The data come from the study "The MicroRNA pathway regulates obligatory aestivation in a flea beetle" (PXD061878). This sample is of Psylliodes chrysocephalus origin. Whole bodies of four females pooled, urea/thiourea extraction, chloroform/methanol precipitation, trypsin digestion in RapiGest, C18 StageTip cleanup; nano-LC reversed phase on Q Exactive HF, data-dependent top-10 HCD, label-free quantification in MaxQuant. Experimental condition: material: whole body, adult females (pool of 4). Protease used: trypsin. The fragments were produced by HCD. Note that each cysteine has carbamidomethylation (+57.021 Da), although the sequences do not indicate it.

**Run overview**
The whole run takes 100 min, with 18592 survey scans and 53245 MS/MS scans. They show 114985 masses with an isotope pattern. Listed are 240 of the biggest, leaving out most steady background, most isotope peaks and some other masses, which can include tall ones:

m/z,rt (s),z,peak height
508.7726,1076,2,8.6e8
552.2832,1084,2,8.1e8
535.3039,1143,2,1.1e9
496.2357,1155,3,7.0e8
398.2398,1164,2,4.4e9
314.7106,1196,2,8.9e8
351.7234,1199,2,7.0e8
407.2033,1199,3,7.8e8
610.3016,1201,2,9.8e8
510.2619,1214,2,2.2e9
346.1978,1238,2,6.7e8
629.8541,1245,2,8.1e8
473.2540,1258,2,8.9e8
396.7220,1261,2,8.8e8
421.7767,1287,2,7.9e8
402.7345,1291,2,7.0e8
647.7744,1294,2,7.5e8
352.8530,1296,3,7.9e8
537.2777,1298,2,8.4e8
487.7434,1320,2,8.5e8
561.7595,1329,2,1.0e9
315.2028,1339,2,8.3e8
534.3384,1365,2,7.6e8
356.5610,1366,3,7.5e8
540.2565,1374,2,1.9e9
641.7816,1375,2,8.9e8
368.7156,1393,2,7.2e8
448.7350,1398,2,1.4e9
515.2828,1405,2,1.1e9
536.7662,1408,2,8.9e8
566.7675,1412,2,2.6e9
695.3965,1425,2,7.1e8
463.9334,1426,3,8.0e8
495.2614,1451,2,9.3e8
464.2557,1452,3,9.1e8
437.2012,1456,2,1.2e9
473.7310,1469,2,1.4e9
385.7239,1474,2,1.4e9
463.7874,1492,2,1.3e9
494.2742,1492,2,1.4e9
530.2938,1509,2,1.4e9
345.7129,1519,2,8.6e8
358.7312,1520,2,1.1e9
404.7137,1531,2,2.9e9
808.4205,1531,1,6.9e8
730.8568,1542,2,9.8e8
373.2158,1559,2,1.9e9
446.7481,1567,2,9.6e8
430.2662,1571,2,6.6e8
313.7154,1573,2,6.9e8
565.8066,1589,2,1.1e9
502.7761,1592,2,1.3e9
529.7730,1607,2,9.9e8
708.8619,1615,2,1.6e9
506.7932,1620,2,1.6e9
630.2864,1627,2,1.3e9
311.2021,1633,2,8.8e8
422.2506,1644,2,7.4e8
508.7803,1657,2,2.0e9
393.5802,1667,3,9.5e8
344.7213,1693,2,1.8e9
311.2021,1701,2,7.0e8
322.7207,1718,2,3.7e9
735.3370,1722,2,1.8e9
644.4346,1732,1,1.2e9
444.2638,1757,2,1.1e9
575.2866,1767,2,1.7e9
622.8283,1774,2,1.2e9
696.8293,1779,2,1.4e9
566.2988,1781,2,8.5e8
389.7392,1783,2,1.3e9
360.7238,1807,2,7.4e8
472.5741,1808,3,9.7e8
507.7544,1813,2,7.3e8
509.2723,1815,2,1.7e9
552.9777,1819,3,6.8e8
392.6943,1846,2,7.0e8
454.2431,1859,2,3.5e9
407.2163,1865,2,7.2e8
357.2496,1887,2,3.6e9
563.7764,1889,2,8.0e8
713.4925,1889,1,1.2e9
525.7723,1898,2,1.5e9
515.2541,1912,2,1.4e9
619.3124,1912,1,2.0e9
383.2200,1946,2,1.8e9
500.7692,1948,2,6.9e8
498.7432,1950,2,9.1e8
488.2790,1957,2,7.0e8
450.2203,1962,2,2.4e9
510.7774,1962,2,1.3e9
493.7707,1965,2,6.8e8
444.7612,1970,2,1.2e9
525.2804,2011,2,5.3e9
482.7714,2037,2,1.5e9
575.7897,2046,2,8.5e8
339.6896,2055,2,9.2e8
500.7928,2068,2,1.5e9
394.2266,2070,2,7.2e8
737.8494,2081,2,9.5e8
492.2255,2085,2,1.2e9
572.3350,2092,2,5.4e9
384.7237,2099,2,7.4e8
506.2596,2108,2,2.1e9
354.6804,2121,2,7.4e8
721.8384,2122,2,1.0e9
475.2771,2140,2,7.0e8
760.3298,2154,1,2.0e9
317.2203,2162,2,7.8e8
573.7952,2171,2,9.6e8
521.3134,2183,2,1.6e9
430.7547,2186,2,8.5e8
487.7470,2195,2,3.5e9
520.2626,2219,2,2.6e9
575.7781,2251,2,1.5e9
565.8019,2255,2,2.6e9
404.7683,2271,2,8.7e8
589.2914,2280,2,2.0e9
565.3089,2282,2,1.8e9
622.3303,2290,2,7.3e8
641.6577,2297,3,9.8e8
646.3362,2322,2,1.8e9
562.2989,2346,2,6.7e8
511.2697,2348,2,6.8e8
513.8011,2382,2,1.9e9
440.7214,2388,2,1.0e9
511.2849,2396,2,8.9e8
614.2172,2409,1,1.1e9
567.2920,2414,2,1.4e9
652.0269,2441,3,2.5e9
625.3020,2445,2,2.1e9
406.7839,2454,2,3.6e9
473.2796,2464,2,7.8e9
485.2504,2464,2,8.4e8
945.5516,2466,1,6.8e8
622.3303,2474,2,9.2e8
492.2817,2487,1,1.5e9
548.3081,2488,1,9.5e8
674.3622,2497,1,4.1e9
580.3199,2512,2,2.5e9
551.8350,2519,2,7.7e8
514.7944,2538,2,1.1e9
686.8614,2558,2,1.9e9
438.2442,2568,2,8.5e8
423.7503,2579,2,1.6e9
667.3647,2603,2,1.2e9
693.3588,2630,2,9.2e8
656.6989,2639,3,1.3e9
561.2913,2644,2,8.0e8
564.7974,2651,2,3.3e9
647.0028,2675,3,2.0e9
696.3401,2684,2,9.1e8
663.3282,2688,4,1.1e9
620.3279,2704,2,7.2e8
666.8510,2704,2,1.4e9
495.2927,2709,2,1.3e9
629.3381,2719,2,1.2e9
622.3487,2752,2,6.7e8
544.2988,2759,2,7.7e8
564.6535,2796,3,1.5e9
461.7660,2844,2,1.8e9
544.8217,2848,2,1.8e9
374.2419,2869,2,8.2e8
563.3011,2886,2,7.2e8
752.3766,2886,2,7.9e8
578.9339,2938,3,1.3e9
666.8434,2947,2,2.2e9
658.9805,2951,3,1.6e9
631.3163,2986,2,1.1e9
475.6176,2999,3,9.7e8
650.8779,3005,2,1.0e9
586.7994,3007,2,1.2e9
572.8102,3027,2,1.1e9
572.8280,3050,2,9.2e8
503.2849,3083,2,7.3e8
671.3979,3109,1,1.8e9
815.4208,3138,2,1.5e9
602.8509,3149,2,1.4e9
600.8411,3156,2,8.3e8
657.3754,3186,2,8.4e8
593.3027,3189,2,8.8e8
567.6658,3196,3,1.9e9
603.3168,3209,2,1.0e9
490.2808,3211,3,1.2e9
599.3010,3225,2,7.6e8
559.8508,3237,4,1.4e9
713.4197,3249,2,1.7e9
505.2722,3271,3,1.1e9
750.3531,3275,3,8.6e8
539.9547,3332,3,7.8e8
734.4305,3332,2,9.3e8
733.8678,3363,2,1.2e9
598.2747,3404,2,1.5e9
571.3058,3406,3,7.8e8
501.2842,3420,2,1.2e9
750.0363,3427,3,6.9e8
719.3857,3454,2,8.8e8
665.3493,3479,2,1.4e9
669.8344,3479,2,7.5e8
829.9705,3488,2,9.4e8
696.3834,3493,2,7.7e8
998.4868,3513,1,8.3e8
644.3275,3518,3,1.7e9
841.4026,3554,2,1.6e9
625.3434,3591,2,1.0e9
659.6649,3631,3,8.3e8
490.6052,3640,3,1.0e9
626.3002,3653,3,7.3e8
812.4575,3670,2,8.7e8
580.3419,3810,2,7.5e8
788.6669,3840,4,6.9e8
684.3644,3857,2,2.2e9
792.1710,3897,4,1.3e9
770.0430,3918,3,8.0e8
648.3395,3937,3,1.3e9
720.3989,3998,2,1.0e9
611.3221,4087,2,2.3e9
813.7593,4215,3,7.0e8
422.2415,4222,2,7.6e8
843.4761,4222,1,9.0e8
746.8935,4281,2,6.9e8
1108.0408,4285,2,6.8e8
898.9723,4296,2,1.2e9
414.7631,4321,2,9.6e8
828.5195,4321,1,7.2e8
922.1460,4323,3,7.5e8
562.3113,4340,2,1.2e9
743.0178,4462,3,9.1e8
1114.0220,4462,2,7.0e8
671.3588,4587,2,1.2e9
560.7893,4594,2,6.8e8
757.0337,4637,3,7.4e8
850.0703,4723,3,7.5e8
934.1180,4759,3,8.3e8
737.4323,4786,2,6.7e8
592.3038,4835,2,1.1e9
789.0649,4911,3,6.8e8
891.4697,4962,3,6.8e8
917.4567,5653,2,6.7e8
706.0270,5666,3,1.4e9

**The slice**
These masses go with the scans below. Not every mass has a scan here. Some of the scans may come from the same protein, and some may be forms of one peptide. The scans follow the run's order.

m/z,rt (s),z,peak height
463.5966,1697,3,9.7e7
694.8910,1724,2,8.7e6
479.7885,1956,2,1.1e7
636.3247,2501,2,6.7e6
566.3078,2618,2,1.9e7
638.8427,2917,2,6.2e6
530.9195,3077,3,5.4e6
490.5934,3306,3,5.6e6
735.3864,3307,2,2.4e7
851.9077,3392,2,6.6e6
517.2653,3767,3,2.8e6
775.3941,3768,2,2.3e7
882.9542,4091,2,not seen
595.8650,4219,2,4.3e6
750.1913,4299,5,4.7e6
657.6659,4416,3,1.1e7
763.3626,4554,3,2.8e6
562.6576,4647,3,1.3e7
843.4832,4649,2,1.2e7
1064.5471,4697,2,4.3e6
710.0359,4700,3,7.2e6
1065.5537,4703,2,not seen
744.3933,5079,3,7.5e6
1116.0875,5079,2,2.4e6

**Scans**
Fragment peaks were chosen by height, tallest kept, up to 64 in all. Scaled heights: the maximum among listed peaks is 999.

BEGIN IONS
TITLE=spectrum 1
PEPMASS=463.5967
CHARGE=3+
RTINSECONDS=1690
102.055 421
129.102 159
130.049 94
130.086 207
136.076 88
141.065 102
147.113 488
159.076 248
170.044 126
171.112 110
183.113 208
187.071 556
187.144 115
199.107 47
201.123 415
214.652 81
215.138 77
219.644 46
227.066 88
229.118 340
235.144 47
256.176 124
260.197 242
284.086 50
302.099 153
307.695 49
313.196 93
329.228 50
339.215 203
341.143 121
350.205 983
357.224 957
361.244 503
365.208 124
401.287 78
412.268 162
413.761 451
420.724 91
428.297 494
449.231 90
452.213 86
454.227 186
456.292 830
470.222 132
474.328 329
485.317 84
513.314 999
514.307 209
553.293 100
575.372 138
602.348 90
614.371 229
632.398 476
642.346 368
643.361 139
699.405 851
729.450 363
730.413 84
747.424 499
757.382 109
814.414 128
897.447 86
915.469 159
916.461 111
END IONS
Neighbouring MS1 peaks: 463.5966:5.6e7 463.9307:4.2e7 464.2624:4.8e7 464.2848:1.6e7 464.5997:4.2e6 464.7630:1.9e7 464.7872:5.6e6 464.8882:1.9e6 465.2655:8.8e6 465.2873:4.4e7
Putative peptide: RVTVGEDGTITIK (more likely than not)
Fragment matches: 102.055 Imm-E | 129.102 y(1)-H2O | 130.086 y(1)-NH3 | 141.065 internal GT-H2O | 147.113 y(1) | 159.076 internal GT | 183.113 internal VT-H2O | 187.071 internal GE | 187.144 internal TI-CO | 201.123 internal VT | 215.138 internal TI | 219.644 b(4)-H2O^2+ | 256.176 b(2) | 260.197 y(2) | 284.086 internal GED-H2O | 302.099 internal GED | 307.695 y(6)-H2O^2+ | 329.228 a(3) | 339.215 b(3)-H2O | 357.224 b(3) | 361.244 y(3) | 365.208 y(7)-H2O^2+ | 428.297 a(4) | 456.292 b(4) | 474.328 y(4) | 485.317 a(5) | 513.314 b(5) | 575.372 y(5) | 632.398 y(6) | 747.424 y(7) | 757.382 b(7) | 897.447 b(9)-H2O | 916.461 y(9)-NH3

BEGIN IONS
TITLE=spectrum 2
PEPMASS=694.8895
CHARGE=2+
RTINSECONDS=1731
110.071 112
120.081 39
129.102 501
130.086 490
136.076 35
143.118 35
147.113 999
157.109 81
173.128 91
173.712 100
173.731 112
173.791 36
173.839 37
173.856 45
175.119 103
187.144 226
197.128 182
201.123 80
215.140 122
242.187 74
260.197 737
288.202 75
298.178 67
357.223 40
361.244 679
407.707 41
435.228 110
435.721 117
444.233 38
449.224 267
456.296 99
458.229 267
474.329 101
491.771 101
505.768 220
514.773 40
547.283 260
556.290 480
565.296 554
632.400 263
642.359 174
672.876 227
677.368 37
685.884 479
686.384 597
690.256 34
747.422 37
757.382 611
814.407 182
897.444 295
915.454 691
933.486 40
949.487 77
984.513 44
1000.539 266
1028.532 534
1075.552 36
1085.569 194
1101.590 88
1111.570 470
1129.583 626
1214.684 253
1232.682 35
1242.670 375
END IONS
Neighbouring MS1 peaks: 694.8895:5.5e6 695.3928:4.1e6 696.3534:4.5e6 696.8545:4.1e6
Putative peptide: RVTVGEDGTITIK (more likely than not)
Fragment matches: 129.102 y(1)-H2O | 130.086 y(1)-NH3 | 147.113 y(1) | 173.128 internal VT-CO | 187.144 internal TI-CO | 197.128 internal TI-H2O | 201.123 internal VT | 215.140 internal TI | 242.187 y(2)-H2O | 260.197 y(2) | 357.223 b(3) | 361.244 y(3) | 407.707 b(8)^2+ | 449.224 b(9)-H2O^2+ | 456.296 b(4) | 458.229 b(9)^2+ | 474.329 y(4) | 505.768 b(10)-H2O^2+ | 514.773 b(10)^2+ | 556.290 b(11)-H2O^2+ | 565.296 b(11)^2+ | 632.400 y(6) | 642.359 b(6) | 685.884 parent-H2O^2+ | 686.384 parent-NH3^2+ | 747.422 y(7) | 757.382 b(7) | 814.407 b(8) | 897.444 b(9)-H2O | 915.454 b(9) | 933.486 y(9) | 1000.539 a(10) | 1028.532 b(10) | 1101.590 a(11) | 1111.570 b(11)-H2O | 1129.583 b(11) | 1232.682 y(12) | 1242.670 b(12)

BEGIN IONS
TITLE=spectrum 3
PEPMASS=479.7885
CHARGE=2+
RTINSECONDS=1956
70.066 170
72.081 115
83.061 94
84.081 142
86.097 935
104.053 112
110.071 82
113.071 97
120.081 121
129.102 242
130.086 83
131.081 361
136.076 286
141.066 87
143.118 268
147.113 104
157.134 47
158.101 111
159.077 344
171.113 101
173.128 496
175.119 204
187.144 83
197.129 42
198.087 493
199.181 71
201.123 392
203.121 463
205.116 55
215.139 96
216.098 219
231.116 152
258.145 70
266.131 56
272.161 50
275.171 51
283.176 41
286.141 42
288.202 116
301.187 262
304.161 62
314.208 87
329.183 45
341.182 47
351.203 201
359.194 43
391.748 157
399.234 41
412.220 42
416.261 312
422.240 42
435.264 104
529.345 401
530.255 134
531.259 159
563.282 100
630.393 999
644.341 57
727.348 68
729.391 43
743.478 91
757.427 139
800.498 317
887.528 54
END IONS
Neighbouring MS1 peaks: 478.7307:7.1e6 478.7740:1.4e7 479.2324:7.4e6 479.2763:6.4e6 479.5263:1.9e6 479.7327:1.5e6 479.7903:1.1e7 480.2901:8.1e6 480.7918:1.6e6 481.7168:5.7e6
Putative peptide: ASGLTIQLR (almost certain)
From: Lipocalin/cytosolic fatty-acid binding domain-containing protein (PSYICH_LOCUS10249, A0A9P0CXM5)
Fragment matches: 86.097 Imm-L/I | 131.081 a(2) | 141.066 b(2)-H2O | 143.118 internal GL-CO | 159.077 b(2) | 171.113 internal GL | 175.119 y(1) | 187.144 internal LT-CO | 197.129 internal LT-H2O | 198.087 b(3)-H2O | 215.139 internal LT | 216.098 b(3) | 258.145 internal SGL | 272.161 internal GLT | 288.202 y(2) | 301.187 a(4) | 329.183 b(4) | 359.194 internal SGLT | 391.748 y(7)-H2O^2+ | 399.234 y(3)-NH3 | 412.220 b(5)-H2O | 416.261 y(3) | 435.264 y(8)-H2O^2+ | 529.345 y(4) | 630.393 y(5) | 743.478 y(6) | 800.498 y(7) | 887.528 y(8)

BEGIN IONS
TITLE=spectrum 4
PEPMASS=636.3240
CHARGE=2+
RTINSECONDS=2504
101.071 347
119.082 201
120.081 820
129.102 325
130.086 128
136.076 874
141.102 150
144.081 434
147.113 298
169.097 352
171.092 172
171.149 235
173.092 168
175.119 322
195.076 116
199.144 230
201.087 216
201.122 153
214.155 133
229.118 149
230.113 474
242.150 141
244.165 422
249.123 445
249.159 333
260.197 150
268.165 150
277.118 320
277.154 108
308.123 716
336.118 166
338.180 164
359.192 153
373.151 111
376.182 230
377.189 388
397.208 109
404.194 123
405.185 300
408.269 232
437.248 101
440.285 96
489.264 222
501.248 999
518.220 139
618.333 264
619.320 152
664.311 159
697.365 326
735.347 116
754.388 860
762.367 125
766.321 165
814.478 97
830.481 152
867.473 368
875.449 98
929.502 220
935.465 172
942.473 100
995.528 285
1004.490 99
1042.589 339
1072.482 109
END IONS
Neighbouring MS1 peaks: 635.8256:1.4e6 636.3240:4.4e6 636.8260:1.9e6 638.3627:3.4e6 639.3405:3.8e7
Putative peptide: FEQLGPYVYR (highly likely)
From: Uncharacterized protein (PSYICH_LOCUS12435, A0A9P0D9Q1)
Fragment matches: 101.071 Imm-Q | 120.081 Imm-F | 136.076 Imm-Y | 175.119 y(1) | 249.123 a(2) | 268.165 internal LGP | 277.118 b(2) | 338.180 y(2) | 437.248 y(3) | 697.365 y(5) | 754.388 y(6) | 867.473 y(7) | 995.528 y(8)

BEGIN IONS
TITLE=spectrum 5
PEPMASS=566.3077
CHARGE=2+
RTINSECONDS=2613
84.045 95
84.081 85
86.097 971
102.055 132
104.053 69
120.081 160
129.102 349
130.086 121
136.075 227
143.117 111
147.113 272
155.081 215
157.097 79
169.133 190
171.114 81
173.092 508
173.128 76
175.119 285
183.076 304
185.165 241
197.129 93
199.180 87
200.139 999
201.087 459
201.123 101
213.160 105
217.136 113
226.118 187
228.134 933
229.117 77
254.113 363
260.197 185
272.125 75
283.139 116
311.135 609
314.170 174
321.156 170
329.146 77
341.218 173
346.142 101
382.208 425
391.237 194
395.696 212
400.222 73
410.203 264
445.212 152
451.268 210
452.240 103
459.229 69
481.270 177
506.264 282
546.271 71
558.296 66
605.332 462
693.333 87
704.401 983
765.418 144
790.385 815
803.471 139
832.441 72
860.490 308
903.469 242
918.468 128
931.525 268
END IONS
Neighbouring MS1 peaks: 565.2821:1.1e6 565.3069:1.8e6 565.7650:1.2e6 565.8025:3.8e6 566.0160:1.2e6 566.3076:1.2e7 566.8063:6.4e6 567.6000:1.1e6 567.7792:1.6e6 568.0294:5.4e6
Putative peptide: EAAGVVVDMIK (almost certain)
From: RuvB-like helicase (PSYICH_LOCUS4079, A0A9P0CN99)
Fragment matches: 84.045 Imm-E-H2O | 84.081 Imm-K-NH3 | 86.097 Imm-L/I | 102.055 a(1) | 104.053 Imm-M | 129.102 y(1)-H2O | 130.086 y(1)-NH3 | 147.113 y(1) | 157.097 internal GV | 173.092 a(2) | 183.076 b(2)-H2O | 201.087 b(2) | 228.134 internal AGV | 254.113 b(3)-H2O | 260.197 y(2) | 272.125 b(3) | 311.135 b(4)-H2O | 314.170 internal VVD | 329.146 b(4) | 346.142 internal VDM | 391.237 y(3) | 410.203 b(5)-H2O | 445.212 internal VVDM | 459.229 internal VDMI | 506.264 y(4) | 605.332 y(5) | 704.401 y(6) | 803.471 y(7) | 860.490 y(8) | 931.525 y(9)

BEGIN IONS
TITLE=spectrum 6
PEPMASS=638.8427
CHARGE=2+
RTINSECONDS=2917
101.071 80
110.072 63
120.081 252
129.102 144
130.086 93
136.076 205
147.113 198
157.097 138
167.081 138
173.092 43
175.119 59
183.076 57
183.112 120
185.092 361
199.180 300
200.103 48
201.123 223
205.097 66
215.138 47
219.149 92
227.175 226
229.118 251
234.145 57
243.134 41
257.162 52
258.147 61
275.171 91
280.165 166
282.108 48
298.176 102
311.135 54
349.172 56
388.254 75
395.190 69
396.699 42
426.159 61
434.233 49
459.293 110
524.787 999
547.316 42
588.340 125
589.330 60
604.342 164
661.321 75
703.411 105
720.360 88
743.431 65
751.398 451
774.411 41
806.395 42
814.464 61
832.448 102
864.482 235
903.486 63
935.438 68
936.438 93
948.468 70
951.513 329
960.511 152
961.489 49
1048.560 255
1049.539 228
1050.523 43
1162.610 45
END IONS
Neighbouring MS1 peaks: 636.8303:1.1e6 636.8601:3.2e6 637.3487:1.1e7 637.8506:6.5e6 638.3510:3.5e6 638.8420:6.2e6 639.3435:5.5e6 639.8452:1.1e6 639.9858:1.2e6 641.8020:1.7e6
Putative peptide: LDPSIYEALQK (almost certain)
From: RuvB-like helicase (PSYICH_LOCUS4079, A0A9P0CN99)
Fragment matches: 101.071 Imm-Q | 129.102 y(1)-H2O | 130.086 y(1)-NH3 | 136.076 Imm-Y | 147.113 y(1) | 157.097 internal PS-CO | 167.081 internal PS-H2O | 185.092 internal PS | 201.123 a(2) | 229.118 b(2) | 257.162 y(2)-H2O | 258.147 y(2)-NH3 | 275.171 y(2) | 298.176 a(3) | 388.254 y(3) | 395.190 b(4)-H2O | 459.293 y(4) | 524.787 y(9)^2+ | 588.340 y(5) | 661.321 internal PSIYEA | 751.398 y(6) | 864.482 y(7) | 951.513 y(8) | 1048.560 y(9)

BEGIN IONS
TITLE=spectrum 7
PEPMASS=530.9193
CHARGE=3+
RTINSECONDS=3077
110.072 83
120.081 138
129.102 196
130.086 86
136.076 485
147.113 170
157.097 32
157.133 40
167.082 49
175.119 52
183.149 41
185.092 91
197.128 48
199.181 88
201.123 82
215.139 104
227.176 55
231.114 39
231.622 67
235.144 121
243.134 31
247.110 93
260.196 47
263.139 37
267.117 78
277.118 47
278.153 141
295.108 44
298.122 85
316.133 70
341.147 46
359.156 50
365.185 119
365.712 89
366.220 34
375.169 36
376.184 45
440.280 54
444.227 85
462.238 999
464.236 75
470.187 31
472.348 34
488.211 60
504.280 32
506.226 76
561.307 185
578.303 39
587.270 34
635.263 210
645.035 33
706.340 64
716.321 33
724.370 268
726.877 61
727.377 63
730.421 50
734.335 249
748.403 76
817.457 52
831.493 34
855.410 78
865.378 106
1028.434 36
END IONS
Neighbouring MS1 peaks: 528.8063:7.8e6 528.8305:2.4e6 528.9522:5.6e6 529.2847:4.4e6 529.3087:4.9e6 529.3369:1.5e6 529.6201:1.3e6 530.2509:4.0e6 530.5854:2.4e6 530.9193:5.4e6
Putative peptide: unknown

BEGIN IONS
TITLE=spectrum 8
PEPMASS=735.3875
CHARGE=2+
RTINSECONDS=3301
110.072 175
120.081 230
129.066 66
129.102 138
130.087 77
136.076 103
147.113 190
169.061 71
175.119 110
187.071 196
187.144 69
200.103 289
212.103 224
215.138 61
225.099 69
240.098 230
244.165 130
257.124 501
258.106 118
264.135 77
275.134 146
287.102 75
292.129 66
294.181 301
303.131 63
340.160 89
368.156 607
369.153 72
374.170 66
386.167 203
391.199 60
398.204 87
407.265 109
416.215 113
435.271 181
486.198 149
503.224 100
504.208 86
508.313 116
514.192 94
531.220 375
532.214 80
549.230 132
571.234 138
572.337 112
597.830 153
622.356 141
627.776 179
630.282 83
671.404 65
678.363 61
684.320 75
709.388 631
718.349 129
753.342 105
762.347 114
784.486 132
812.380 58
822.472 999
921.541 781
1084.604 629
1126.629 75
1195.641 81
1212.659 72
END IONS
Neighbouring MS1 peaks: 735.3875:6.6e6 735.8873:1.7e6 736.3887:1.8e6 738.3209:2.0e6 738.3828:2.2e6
Putative peptide: EGAQYVLSNTLFK (almost certain)
From: Lipocalin/cytosolic fatty-acid binding domain-containing protein (PSYICH_LOCUS10249, A0A9P0CXM5)
Fragment matches: 120.081 Imm-F | 129.066 internal GA | 129.102 y(1)-H2O | 130.087 y(1)-NH3 | 136.076 Imm-Y | 147.113 y(1) | 169.061 b(2)-H2O | 187.071 b(2) | 187.144 internal TL-CO | 200.103 internal AQ | 215.138 internal TL | 240.098 b(3)-H2O | 257.124 internal GAQ | 258.106 b(3) | 264.135 internal QY-CO | 292.129 internal QY | 294.181 y(2) | 303.131 internal SNT | 368.156 b(4)-H2O | 386.167 b(4) | 391.199 internal QYV | 407.265 y(3) | 416.215 internal LSNT | 508.313 y(4) | 531.220 b(5)-H2O | 549.230 b(5) | 597.830 y(10)-H2O^2+ | 622.356 y(5) | 630.282 b(6)-H2O | 709.388 y(6) | 822.472 y(7) | 921.541 y(8) | 1084.604 y(9) | 1195.641 y(10)-NH3 | 1212.659 y(10)

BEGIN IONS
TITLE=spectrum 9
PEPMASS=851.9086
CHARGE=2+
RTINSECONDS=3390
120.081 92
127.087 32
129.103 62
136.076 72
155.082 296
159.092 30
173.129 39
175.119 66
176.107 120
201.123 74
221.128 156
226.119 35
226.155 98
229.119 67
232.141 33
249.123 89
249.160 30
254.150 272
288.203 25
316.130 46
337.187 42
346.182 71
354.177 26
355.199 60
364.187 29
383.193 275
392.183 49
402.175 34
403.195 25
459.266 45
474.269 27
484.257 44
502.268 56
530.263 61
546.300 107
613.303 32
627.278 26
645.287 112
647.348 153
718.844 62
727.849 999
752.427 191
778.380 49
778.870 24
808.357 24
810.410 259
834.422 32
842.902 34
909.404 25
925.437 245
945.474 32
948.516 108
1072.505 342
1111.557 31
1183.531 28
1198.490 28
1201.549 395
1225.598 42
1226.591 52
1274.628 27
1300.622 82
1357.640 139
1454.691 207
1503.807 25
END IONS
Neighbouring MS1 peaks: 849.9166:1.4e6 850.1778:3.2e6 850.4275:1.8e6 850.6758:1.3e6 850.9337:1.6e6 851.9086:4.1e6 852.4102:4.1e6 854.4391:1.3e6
Putative peptide: FTPGVEFDYTSLNGR (almost certain)
From: Lipocalin/cytosolic fatty-acid binding domain-containing protein (PSYICH_LOCUS10249, A0A9P0CXM5)
Fragment matches: 120.081 Imm-F | 127.087 internal PG-CO | 136.076 Imm-Y | 155.082 internal PG | 173.129 internal SL-CO | 175.119 y(1) | 201.123 internal SL | 221.128 a(2) | 229.119 internal VE | 232.141 y(2) | 249.123 b(2) | 254.150 internal PGV | 355.199 internal TPGV | 383.193 internal PGVE | 403.195 b(4) | 459.266 y(4) | 474.269 a(5) | 484.257 b(5)-H2O | 502.268 b(5) | 530.263 internal PGVEF | 546.300 y(5) | 613.303 b(6)-H2O | 645.287 internal PGVEFD | 647.348 y(6) | 718.844 y(13)-H2O^2+ | 727.849 y(13)^2+ | 778.380 b(7) | 810.410 y(7) | 842.902 parent-H2O^2+ | 925.437 y(8) | 1072.505 y(9) | 1183.531 y(10)-H2O | 1201.549 y(10) | 1300.622 y(11) | 1357.640 b(12) | 1454.691 y(13)

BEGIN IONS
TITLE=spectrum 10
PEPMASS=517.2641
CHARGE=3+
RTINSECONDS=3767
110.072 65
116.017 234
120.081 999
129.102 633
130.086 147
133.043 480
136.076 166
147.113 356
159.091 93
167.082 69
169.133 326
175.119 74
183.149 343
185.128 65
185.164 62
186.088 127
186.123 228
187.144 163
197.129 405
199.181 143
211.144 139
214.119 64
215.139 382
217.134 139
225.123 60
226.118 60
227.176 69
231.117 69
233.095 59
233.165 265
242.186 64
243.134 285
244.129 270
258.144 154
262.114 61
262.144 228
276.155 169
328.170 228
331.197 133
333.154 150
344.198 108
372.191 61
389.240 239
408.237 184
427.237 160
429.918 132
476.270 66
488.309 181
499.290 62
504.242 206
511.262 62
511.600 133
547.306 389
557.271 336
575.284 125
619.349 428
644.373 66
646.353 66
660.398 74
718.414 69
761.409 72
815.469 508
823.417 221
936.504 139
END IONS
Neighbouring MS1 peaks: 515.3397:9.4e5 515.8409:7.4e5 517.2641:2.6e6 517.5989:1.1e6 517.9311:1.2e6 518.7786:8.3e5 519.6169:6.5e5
Putative peptide: ELFNACPVMVLEK (almost certain)
From: Lipocalin/cytosolic fatty-acid binding domain-containing protein (PSYICH_LOCUS10249, A0A9P0CXM5)
Fragment matches: 120.081 Imm-F | 129.102 y(1)-H2O | 130.086 y(1)-NH3 | 133.043 Imm-C(cam) | 147.113 y(1) | 169.133 internal PV-CO | 186.088 internal NA | 197.129 internal PV | 215.139 a(2) | 225.123 b(2)-H2O | 231.117 internal VM | 243.134 b(2) | 258.144 y(2)-H2O | 276.155 y(2) | 328.170 internal PVM | 333.154 internal FNA | 344.198 internal MVL | 372.191 b(3)-H2O | 389.240 y(3) | 408.237 y(7)^2+ | 427.237 internal PVMV | 488.309 y(4) | 504.242 b(4) | 511.262 parent-H2O^3+ | 557.271 b(5)-H2O | 575.284 b(5) | 619.349 y(5) | 718.414 y(6) | 815.469 y(7)

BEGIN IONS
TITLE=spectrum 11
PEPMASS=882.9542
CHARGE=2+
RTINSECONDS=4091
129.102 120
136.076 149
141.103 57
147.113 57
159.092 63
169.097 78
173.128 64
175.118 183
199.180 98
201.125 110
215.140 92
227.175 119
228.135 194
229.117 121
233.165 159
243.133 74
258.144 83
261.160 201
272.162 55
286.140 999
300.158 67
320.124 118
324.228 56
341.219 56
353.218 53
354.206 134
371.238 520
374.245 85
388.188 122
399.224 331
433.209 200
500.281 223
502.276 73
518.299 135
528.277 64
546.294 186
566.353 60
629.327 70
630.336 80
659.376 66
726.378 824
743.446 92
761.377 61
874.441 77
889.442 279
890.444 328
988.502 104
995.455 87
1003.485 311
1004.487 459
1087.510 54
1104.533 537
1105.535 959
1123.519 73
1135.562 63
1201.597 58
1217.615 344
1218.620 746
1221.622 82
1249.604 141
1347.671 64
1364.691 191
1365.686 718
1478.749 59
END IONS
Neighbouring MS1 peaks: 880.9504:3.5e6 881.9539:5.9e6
Putative peptide: LASMLNFNLQQLCGR (more likely than not)
From: Ubiquitin conjugation factor E4 B (PSYICH_LOCUS10568, A0A9P0CV37), if the peptide is right
Fragment matches: 175.118 y(1) | 272.162 b(3) | 630.336 b(6) | 761.377 y(6) | 874.441 y(7) | 988.502 y(8) | 1135.562 y(9) | 1249.604 y(10)

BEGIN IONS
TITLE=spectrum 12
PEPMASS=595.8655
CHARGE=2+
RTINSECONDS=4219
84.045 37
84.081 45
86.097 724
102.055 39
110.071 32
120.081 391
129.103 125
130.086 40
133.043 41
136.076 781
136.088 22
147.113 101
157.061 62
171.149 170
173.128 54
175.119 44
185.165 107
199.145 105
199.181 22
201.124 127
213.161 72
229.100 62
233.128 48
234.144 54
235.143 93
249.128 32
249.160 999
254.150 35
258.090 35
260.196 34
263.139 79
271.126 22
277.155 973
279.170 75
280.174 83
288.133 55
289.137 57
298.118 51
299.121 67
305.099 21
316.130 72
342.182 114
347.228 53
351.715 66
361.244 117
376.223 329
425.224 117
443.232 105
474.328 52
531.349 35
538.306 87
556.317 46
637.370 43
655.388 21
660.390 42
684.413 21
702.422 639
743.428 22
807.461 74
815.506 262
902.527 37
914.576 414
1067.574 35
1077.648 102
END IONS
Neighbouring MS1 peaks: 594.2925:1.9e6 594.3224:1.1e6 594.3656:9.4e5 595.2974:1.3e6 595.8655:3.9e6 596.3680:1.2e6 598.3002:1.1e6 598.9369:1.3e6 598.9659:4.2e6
Putative peptide: IYVLPMLTIK (almost certain)
From: leucine--tRNA ligase (PSYICH_LOCUS138, A0A9P0G3V0)
Fragment matches: 84.081 Imm-K-NH3 | 86.097 Imm-L/I | 129.103 y(1)-H2O | 130.086 y(1)-NH3 | 136.076 Imm-Y | 147.113 y(1) | 185.165 internal VL-CO | 213.161 internal VL | 229.100 internal PM | 235.143 internal YV-CO | 249.160 a(2) | 260.196 y(2) | 263.139 internal YV | 277.155 b(2) | 342.182 internal LPM | 351.715 y(6)^2+ | 361.244 y(3) | 376.223 b(3) | 443.232 internal PMLT | 474.328 y(4) | 556.317 internal PMLTI | 684.413 y(6)-H2O | 702.422 y(6) | 815.506 y(7) | 914.576 y(8)

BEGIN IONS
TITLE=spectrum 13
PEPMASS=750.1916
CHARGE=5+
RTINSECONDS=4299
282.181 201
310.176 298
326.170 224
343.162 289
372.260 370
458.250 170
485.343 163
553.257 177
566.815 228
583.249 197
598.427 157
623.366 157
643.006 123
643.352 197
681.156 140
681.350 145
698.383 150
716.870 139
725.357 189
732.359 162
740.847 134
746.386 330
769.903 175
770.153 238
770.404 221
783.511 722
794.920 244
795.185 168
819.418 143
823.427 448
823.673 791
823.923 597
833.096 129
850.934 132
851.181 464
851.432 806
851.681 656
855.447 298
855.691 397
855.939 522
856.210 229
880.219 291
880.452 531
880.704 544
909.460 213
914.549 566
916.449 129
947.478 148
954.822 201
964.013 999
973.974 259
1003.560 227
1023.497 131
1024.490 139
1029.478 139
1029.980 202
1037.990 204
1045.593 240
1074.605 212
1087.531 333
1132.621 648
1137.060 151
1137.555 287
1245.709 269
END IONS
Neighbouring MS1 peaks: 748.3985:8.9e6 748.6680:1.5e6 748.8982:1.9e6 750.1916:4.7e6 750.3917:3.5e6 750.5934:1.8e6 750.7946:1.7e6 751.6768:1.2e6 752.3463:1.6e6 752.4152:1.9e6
Putative peptide: EVVQDVTLHDLDAANAKPQGGQDVLSMMGQLLKPK via the M+1 peak (highly likely)
From: RuvB-like helicase (PSYICH_LOCUS4079, A0A9P0CN99)
Fragment matches: 310.176 b(3)-H2O | 343.162 internal VQD | 372.260 y(3) | 485.343 y(4) | 553.257 b(5)-H2O | 566.815 y(10)^2+ | 583.249 internal PQGGQD | 598.427 y(5) | 623.366 y(11)^2+ | 643.006 y(18)^3+ | 746.386 parent-H2O^5+ | 783.511 y(7) | 833.096 y(24)^3+ | 914.549 y(8) | 954.822 y(27)^3+ | 964.013 y(18)^2+ | 1045.593 y(9) | 1132.621 y(10) | 1245.709 y(11)

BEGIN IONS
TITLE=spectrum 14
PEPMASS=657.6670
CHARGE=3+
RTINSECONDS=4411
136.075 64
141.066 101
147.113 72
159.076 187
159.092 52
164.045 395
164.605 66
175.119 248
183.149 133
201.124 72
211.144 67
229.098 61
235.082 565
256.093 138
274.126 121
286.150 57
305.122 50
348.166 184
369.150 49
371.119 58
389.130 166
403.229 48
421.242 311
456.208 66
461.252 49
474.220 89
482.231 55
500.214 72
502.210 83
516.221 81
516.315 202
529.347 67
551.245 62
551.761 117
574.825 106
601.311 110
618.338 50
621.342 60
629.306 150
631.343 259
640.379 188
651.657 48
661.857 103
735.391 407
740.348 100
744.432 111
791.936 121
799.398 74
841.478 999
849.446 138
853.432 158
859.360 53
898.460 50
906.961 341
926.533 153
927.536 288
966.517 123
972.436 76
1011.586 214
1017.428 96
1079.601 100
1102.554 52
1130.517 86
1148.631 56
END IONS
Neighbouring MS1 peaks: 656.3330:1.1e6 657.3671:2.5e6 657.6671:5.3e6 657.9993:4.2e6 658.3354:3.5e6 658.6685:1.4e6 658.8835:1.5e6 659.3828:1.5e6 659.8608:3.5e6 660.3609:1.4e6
Putative peptide: GTDDIFSSHGIPLDLLDR (almost certain)
From: RuvB-like helicase (PSYICH_LOCUS4079, A0A9P0CN99)
Fragment matches: 141.066 b(2)-H2O | 159.076 b(2) | 175.119 y(1) | 183.149 internal IP-CO | 211.144 internal IP | 256.093 b(3)-H2O | 369.150 internal SSHG | 371.119 b(4)-H2O | 389.130 b(4) | 403.229 y(3) | 421.242 y(7)^2+ | 474.220 a(5) | 500.214 b(10)-H2O^2+ | 502.210 b(5) | 516.315 y(4) | 574.825 y(10)^2+ | 618.338 y(11)^2+ | 631.343 y(5) | 651.657 parent-H2O^3+ | 661.857 y(12)^2+ | 735.391 y(13)^2+ | 744.432 y(6) | 791.936 y(14)^2+ | 841.478 y(7) | 849.446 y(15)^2+ | 906.961 y(16)^2+ | 1011.586 y(9) | 1017.428 b(10) | 1130.517 b(11) | 1148.631 y(10)

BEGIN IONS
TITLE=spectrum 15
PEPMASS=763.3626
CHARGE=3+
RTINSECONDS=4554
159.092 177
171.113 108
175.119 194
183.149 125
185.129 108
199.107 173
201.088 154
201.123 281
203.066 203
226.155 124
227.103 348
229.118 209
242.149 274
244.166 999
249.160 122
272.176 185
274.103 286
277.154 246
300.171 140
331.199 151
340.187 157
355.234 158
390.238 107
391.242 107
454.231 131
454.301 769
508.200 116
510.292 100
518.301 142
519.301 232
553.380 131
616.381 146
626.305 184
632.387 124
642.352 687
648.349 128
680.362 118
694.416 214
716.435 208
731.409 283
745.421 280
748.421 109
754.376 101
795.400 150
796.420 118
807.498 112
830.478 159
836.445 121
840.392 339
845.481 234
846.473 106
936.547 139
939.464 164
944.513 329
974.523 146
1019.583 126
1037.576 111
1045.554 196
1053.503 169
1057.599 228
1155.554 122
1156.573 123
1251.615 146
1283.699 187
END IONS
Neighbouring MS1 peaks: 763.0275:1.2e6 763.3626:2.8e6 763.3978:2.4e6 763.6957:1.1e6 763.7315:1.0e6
Putative peptide: SDAYATEFDLEAEEYVPLPK via the M+1 peak (almost certain)
From: RuvB-like helicase (PSYICH_LOCUS4079, A0A9P0CN99)
Fragment matches: 203.066 b(2) | 226.155 y(2)-H2O | 244.166 y(2) | 274.103 b(3) | 454.301 y(4) | 508.200 b(5) | 553.380 y(5) | 716.435 y(6) | 845.481 y(7) | 974.523 y(8) | 1045.554 y(9) | 1156.573 y(10)-H2O

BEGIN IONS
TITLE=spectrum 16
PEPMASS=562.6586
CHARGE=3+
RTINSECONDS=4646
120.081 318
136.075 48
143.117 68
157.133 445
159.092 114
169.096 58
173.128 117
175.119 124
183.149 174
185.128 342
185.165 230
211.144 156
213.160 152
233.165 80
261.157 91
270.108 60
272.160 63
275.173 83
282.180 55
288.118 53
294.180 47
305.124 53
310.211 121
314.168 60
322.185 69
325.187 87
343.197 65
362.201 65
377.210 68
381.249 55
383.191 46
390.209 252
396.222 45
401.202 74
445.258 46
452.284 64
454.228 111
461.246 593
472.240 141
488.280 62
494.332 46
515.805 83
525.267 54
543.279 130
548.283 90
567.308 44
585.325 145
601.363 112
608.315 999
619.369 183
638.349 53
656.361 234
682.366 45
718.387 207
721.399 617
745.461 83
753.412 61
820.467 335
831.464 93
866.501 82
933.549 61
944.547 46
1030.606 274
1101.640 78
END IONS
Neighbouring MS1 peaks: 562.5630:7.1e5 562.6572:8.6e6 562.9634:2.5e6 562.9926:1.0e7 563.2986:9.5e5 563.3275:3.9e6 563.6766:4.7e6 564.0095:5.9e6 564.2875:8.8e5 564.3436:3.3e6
Putative peptide: ALESAIAPIVIFATNR (almost certain)
From: RuvB-like helicase (PSYICH_LOCUS4079, A0A9P0CN99)
Fragment matches: 120.081 Imm-F | 157.133 a(2) | 169.096 internal AP | 175.119 y(1) | 183.149 internal PI-CO | 185.128 b(2) | 185.165 internal IV-CO | 211.144 internal PI | 213.160 internal IV | 233.165 internal IF-CO | 261.157 internal IF | 270.108 internal ESA-H2O | 272.160 internal SAI | 282.180 internal IAP | 288.118 internal ESA | 310.211 internal PIV | 314.168 b(3) | 343.197 internal SAIA | 381.249 internal APIV | 383.191 b(4)-H2O | 390.209 y(3) | 401.202 b(4) | 454.228 b(5)-H2O | 461.246 y(4) | 472.240 b(5) | 515.805 y(9)^2+ | 567.308 b(6)-H2O | 585.325 b(6) | 608.315 y(5) | 638.349 b(7)-H2O | 656.361 b(7) | 721.399 y(6) | 753.412 b(8) | 820.467 y(7) | 866.501 b(9) | 933.549 y(8) | 1030.606 y(9) | 1101.640 y(10)

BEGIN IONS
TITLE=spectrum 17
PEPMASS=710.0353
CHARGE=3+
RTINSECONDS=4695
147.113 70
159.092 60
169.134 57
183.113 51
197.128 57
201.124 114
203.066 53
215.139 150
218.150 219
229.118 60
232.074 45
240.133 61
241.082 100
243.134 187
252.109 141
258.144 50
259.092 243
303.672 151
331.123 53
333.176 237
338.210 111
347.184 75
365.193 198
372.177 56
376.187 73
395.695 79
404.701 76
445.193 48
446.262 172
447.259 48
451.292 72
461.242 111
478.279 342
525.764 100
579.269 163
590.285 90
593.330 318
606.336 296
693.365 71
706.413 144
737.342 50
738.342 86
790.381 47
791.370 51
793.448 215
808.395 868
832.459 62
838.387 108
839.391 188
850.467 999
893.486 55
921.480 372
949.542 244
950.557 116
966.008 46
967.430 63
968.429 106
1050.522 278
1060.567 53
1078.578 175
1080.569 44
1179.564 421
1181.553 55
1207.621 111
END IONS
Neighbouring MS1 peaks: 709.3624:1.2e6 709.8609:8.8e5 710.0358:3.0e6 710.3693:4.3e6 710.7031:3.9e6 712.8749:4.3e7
Putative peptide: HNIIQSDIEEVGSLFLDAK (almost certain)
From: RuvB-like helicase (PSYICH_LOCUS4079, A0A9P0CN99)
Fragment matches: 147.113 y(1) | 201.124 y(2)-NH3 | 203.066 internal SD | 215.139 internal IE-CO | 218.150 y(2) | 229.118 internal DI | 240.133 internal GSL-H2O | 241.082 internal EE-H2O | 243.134 internal IE | 252.109 b(2) | 258.144 internal GSL | 259.092 internal EE | 303.672 b(5)^2+ | 331.123 internal QSD | 333.176 y(3) | 347.184 b(6)^2+ | 365.193 b(3) | 372.177 internal IEE | 376.187 internal FLD | 395.695 b(7)-H2O^2+ | 404.701 b(7)^2+ | 445.193 internal SDIE | 446.262 y(4) | 461.242 b(8)^2+ | 478.279 b(4) | 525.764 b(9)^2+ | 590.285 b(10)^2+ | 593.330 y(5) | 606.336 b(5) | 693.365 b(6) | 706.413 y(6) | 790.381 b(7)-H2O | 791.370 b(7)-NH3 | 793.448 y(7) | 808.395 b(7) | 832.459 y(8)-H2O | 850.467 y(8) | 893.486 a(8) | 921.480 b(8) | 949.542 y(9) | 1050.522 b(9) | 1060.567 y(10)-H2O | 1078.578 y(10) | 1179.564 b(10) | 1207.621 y(11)

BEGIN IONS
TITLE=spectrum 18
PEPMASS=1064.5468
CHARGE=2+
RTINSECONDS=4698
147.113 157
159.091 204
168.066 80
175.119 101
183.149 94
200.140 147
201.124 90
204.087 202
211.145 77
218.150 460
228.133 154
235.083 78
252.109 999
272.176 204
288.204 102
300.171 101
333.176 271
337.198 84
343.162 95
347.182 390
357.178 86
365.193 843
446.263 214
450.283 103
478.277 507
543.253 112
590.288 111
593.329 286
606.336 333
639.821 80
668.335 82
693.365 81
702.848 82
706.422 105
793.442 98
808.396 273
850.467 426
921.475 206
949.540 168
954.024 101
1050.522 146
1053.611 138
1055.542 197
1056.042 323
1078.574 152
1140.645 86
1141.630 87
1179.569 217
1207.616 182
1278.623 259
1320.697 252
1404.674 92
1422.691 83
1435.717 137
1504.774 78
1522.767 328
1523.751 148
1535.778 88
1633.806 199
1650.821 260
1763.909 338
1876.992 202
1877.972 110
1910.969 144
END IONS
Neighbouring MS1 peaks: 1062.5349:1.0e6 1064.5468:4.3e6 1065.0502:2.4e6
The same neutral mass as scan 17, in a different charge state and at about the same time. Recurring here: scan 17's y(4), y(5), y(6), y(7), y(8), y(9), y(10) and y(11).
Putative peptide: HNIIQSDIEEVGSLFLDAK (almost certain)
From: RuvB-like helicase (PSYICH_LOCUS4079, A0A9P0CN99)
Fragment matches: 147.113 y(1) | 200.140 y(2)-H2O | 201.124 y(2)-NH3 | 218.150 y(2) | 228.133 internal NI | 235.083 b(2)-NH3 | 252.109 b(2) | 333.176 y(3) | 337.198 a(3) | 347.182 b(3)-H2O | 365.193 b(3) | 446.263 y(4) | 450.283 a(4) | 478.277 b(4) | 590.288 b(10)^2+ | 593.329 y(5) | 606.336 b(5) | 639.821 b(11)^2+ | 668.335 b(12)^2+ | 693.365 b(6) | 702.848 b(13)-H2O^2+ | 706.422 y(6) | 793.442 y(7) | 808.396 b(7) | 850.467 y(8) | 921.475 b(8) | 949.540 y(9) | 1050.522 b(9) | 1055.542 parent-H2O^2+ | 1056.042 parent-NH3^2+ | 1078.574 y(10) | 1179.569 b(10) | 1207.616 y(11) | 1278.623 b(11) | 1320.697 y(12) | 1404.674 b(13)-H2O | 1422.691 b(13) | 1435.717 y(13) | 1504.774 y(14)-H2O | 1522.767 y(14) | 1535.778 b(14) | 1633.806 y(15)-NH3 | 1650.821 y(15) | 1763.909 y(16) | 1876.992 y(17) | 1910.969 b(17)

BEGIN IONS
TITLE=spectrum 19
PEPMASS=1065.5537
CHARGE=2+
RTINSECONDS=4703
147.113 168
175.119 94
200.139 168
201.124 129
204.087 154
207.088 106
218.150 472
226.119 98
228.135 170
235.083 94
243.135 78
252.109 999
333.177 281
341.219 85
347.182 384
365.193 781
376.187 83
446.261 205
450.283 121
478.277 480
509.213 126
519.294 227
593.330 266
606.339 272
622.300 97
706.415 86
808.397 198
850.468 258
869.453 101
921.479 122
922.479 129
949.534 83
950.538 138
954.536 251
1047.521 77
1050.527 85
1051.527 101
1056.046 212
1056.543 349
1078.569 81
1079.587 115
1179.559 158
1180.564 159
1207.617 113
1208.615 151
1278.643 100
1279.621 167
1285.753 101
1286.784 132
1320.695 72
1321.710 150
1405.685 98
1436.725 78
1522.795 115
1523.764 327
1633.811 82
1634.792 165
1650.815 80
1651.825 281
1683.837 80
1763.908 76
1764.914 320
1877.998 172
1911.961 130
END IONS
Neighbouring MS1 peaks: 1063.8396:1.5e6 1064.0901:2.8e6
Putative peptide: HNIIQSDIEEVGSLFLDAK via the M+2 peak (almost certain)
From: RuvB-like helicase (PSYICH_LOCUS4079, A0A9P0CN99)
Fragment matches: 147.113 y(1) | 200.139 y(2)-H2O | 201.124 y(2)-NH3 | 218.150 y(2) | 228.135 internal NI | 235.083 b(2)-NH3 | 243.135 internal IE | 252.109 b(2) | 333.177 y(3) | 341.219 internal NII | 347.182 b(3)-H2O | 365.193 b(3) | 376.187 internal FLD | 446.261 y(4) | 450.283 a(4) | 478.277 b(4) | 593.330 y(5) | 606.339 b(5) | 706.415 y(6) | 808.397 b(7) | 850.468 y(8) | 921.479 b(8) | 922.479 b(8) isotope | 949.534 y(9) | 950.538 y(9) isotope | 1050.527 b(9) | 1051.527 b(9) isotope | 1056.046 parent-NH3^2+ | 1056.543 parent-NH3^2+ isotope | 1078.569 y(10) | 1179.559 b(10) | 1180.564 b(10) isotope | 1207.617 y(11) | 1208.615 y(11) isotope | 1278.643 b(11) | 1320.695 y(12) | 1633.811 y(15)-NH3 | 1650.815 y(15) | 1651.825 y(15) isotope | 1763.908 y(16) | 1764.914 y(16) isotope

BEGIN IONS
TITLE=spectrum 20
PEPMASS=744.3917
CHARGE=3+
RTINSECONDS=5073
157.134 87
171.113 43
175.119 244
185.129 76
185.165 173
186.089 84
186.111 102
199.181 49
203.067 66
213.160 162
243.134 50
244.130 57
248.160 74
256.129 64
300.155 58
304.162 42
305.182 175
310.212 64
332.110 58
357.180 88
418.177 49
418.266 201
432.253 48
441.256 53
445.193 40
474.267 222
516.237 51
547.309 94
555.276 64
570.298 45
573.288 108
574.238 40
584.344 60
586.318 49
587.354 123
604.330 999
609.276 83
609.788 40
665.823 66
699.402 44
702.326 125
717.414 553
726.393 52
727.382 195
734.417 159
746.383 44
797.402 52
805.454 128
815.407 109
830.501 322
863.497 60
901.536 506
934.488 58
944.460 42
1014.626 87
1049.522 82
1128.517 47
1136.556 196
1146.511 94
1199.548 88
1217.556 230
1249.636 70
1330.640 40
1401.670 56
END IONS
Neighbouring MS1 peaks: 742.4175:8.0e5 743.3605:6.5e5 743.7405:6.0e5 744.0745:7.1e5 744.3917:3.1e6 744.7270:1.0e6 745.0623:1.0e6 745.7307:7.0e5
Putative peptide: ATTEGLEIESDAIAILGEIGTK (almost certain)
From: RuvB-like helicase (PSYICH_LOCUS4079, A0A9P0CN99)
Fragment matches: 157.134 internal AI-CO | 171.113 internal GL | 185.129 internal AI | 203.067 internal SD | 243.134 internal LE | 248.160 y(2) | 256.129 b(3)-H2O | 300.155 internal EGL | 305.182 y(3) | 332.110 internal ESD | 357.180 internal GEIG | 418.266 y(4) | 445.193 internal IESD | 547.309 y(5) | 555.276 b(6)-H2O | 573.288 b(6) | 586.318 y(6)-H2O | 604.330 y(6) | 699.402 y(7)-H2O | 702.326 b(7) | 717.414 y(7) | 797.402 b(8)-H2O | 815.407 b(8) | 830.501 y(8) | 901.536 y(9) | 944.460 b(9) | 1014.626 y(10) | 1128.517 b(11)-H2O | 1146.511 b(11) | 1199.548 b(12)-H2O | 1217.556 b(12) | 1330.640 b(13) | 1401.670 b(14)

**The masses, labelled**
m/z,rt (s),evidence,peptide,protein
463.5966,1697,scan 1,RVTVGEDGTITIK (uncertain),-
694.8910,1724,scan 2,RVTVGEDGTITIK (uncertain),-
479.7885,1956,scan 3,ASGLTIQLR,Lipocalin/cytosolic fatty-acid binding domain-containing protein (A0A9P0CXM5)
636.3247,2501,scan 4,FEQLGPYVYR,Uncharacterized protein (A0A9P0D9Q1)
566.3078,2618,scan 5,EAAGVVVDMIK,RuvB-like helicase (A0A9P0CN99)
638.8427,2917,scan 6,LDPSIYEALQK,RuvB-like helicase (A0A9P0CN99)
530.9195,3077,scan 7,unlabelled,-
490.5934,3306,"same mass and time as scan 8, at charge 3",EGAQYVLSNTLFK,Lipocalin/cytosolic fatty-acid binding domain-containing protein (A0A9P0CXM5)
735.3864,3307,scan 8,EGAQYVLSNTLFK,Lipocalin/cytosolic fatty-acid binding domain-containing protein (A0A9P0CXM5)
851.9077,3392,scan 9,FTPGVEFDYTSLNGR,Lipocalin/cytosolic fatty-acid binding domain-containing protein (A0A9P0CXM5)
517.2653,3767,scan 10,ELFNACPVMVLEK,Lipocalin/cytosolic fatty-acid binding domain-containing protein (A0A9P0CXM5)
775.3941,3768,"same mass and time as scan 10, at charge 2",ELFNACPVMVLEK,Lipocalin/cytosolic fatty-acid binding domain-containing protein (A0A9P0CXM5)
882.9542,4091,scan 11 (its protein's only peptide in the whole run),LASMLNFNLQQLCGR (uncertain),"Ubiquitin conjugation factor E4 B (A0A9P0CV37), if the peptide is right (rests on one peptide)"
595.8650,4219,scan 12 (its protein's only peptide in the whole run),IYVLPMLTIK,leucine--tRNA ligase (A0A9P0G3V0) (rests on one peptide)
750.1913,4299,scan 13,EVVQDVTLHDLDAANAKPQGGQDVLSMMGQLLKPK via the M+1 peak,RuvB-like helicase (A0A9P0CN99)
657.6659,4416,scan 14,GTDDIFSSHGIPLDLLDR,RuvB-like helicase (A0A9P0CN99)
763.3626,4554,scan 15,SDAYATEFDLEAEEYVPLPK via the M+1 peak,RuvB-like helicase (A0A9P0CN99)
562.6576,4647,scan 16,ALESAIAPIVIFATNR,RuvB-like helicase (A0A9P0CN99)
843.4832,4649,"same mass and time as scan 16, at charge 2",ALESAIAPIVIFATNR,RuvB-like helicase (A0A9P0CN99)
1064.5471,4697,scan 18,HNIIQSDIEEVGSLFLDAK,RuvB-like helicase (A0A9P0CN99)
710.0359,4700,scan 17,HNIIQSDIEEVGSLFLDAK,RuvB-like helicase (A0A9P0CN99)
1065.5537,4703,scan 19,HNIIQSDIEEVGSLFLDAK via the M+2 peak,RuvB-like helicase (A0A9P0CN99)
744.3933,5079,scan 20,ATTEGLEIESDAIAILGEIGTK,RuvB-like helicase (A0A9P0CN99)
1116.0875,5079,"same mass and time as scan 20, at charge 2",ATTEGLEIESDAIAILGEIGTK,RuvB-like helicase (A0A9P0CN99)

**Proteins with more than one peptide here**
- Scans 3, 8, 9 and 10: 4 peptides of Lipocalin/cytosolic fatty-acid binding domain-containing protein (PSYICH_LOCUS10249, A0A9P0CXM5). These scans cover residues 25-33, 35-60 and 66-80 of its 135 residues.
- Scans 5, 6, 13, 14, 15, 16, 17, 18, 19 and 20: 8 peptides of RuvB-like helicase (PSYICH_LOCUS4079, A0A9P0CN99). These scans cover residues 47-57, 172-182, 206-225, 233-267, 318-333, 340-357, 379-400 and 423-441 of its 456 residues.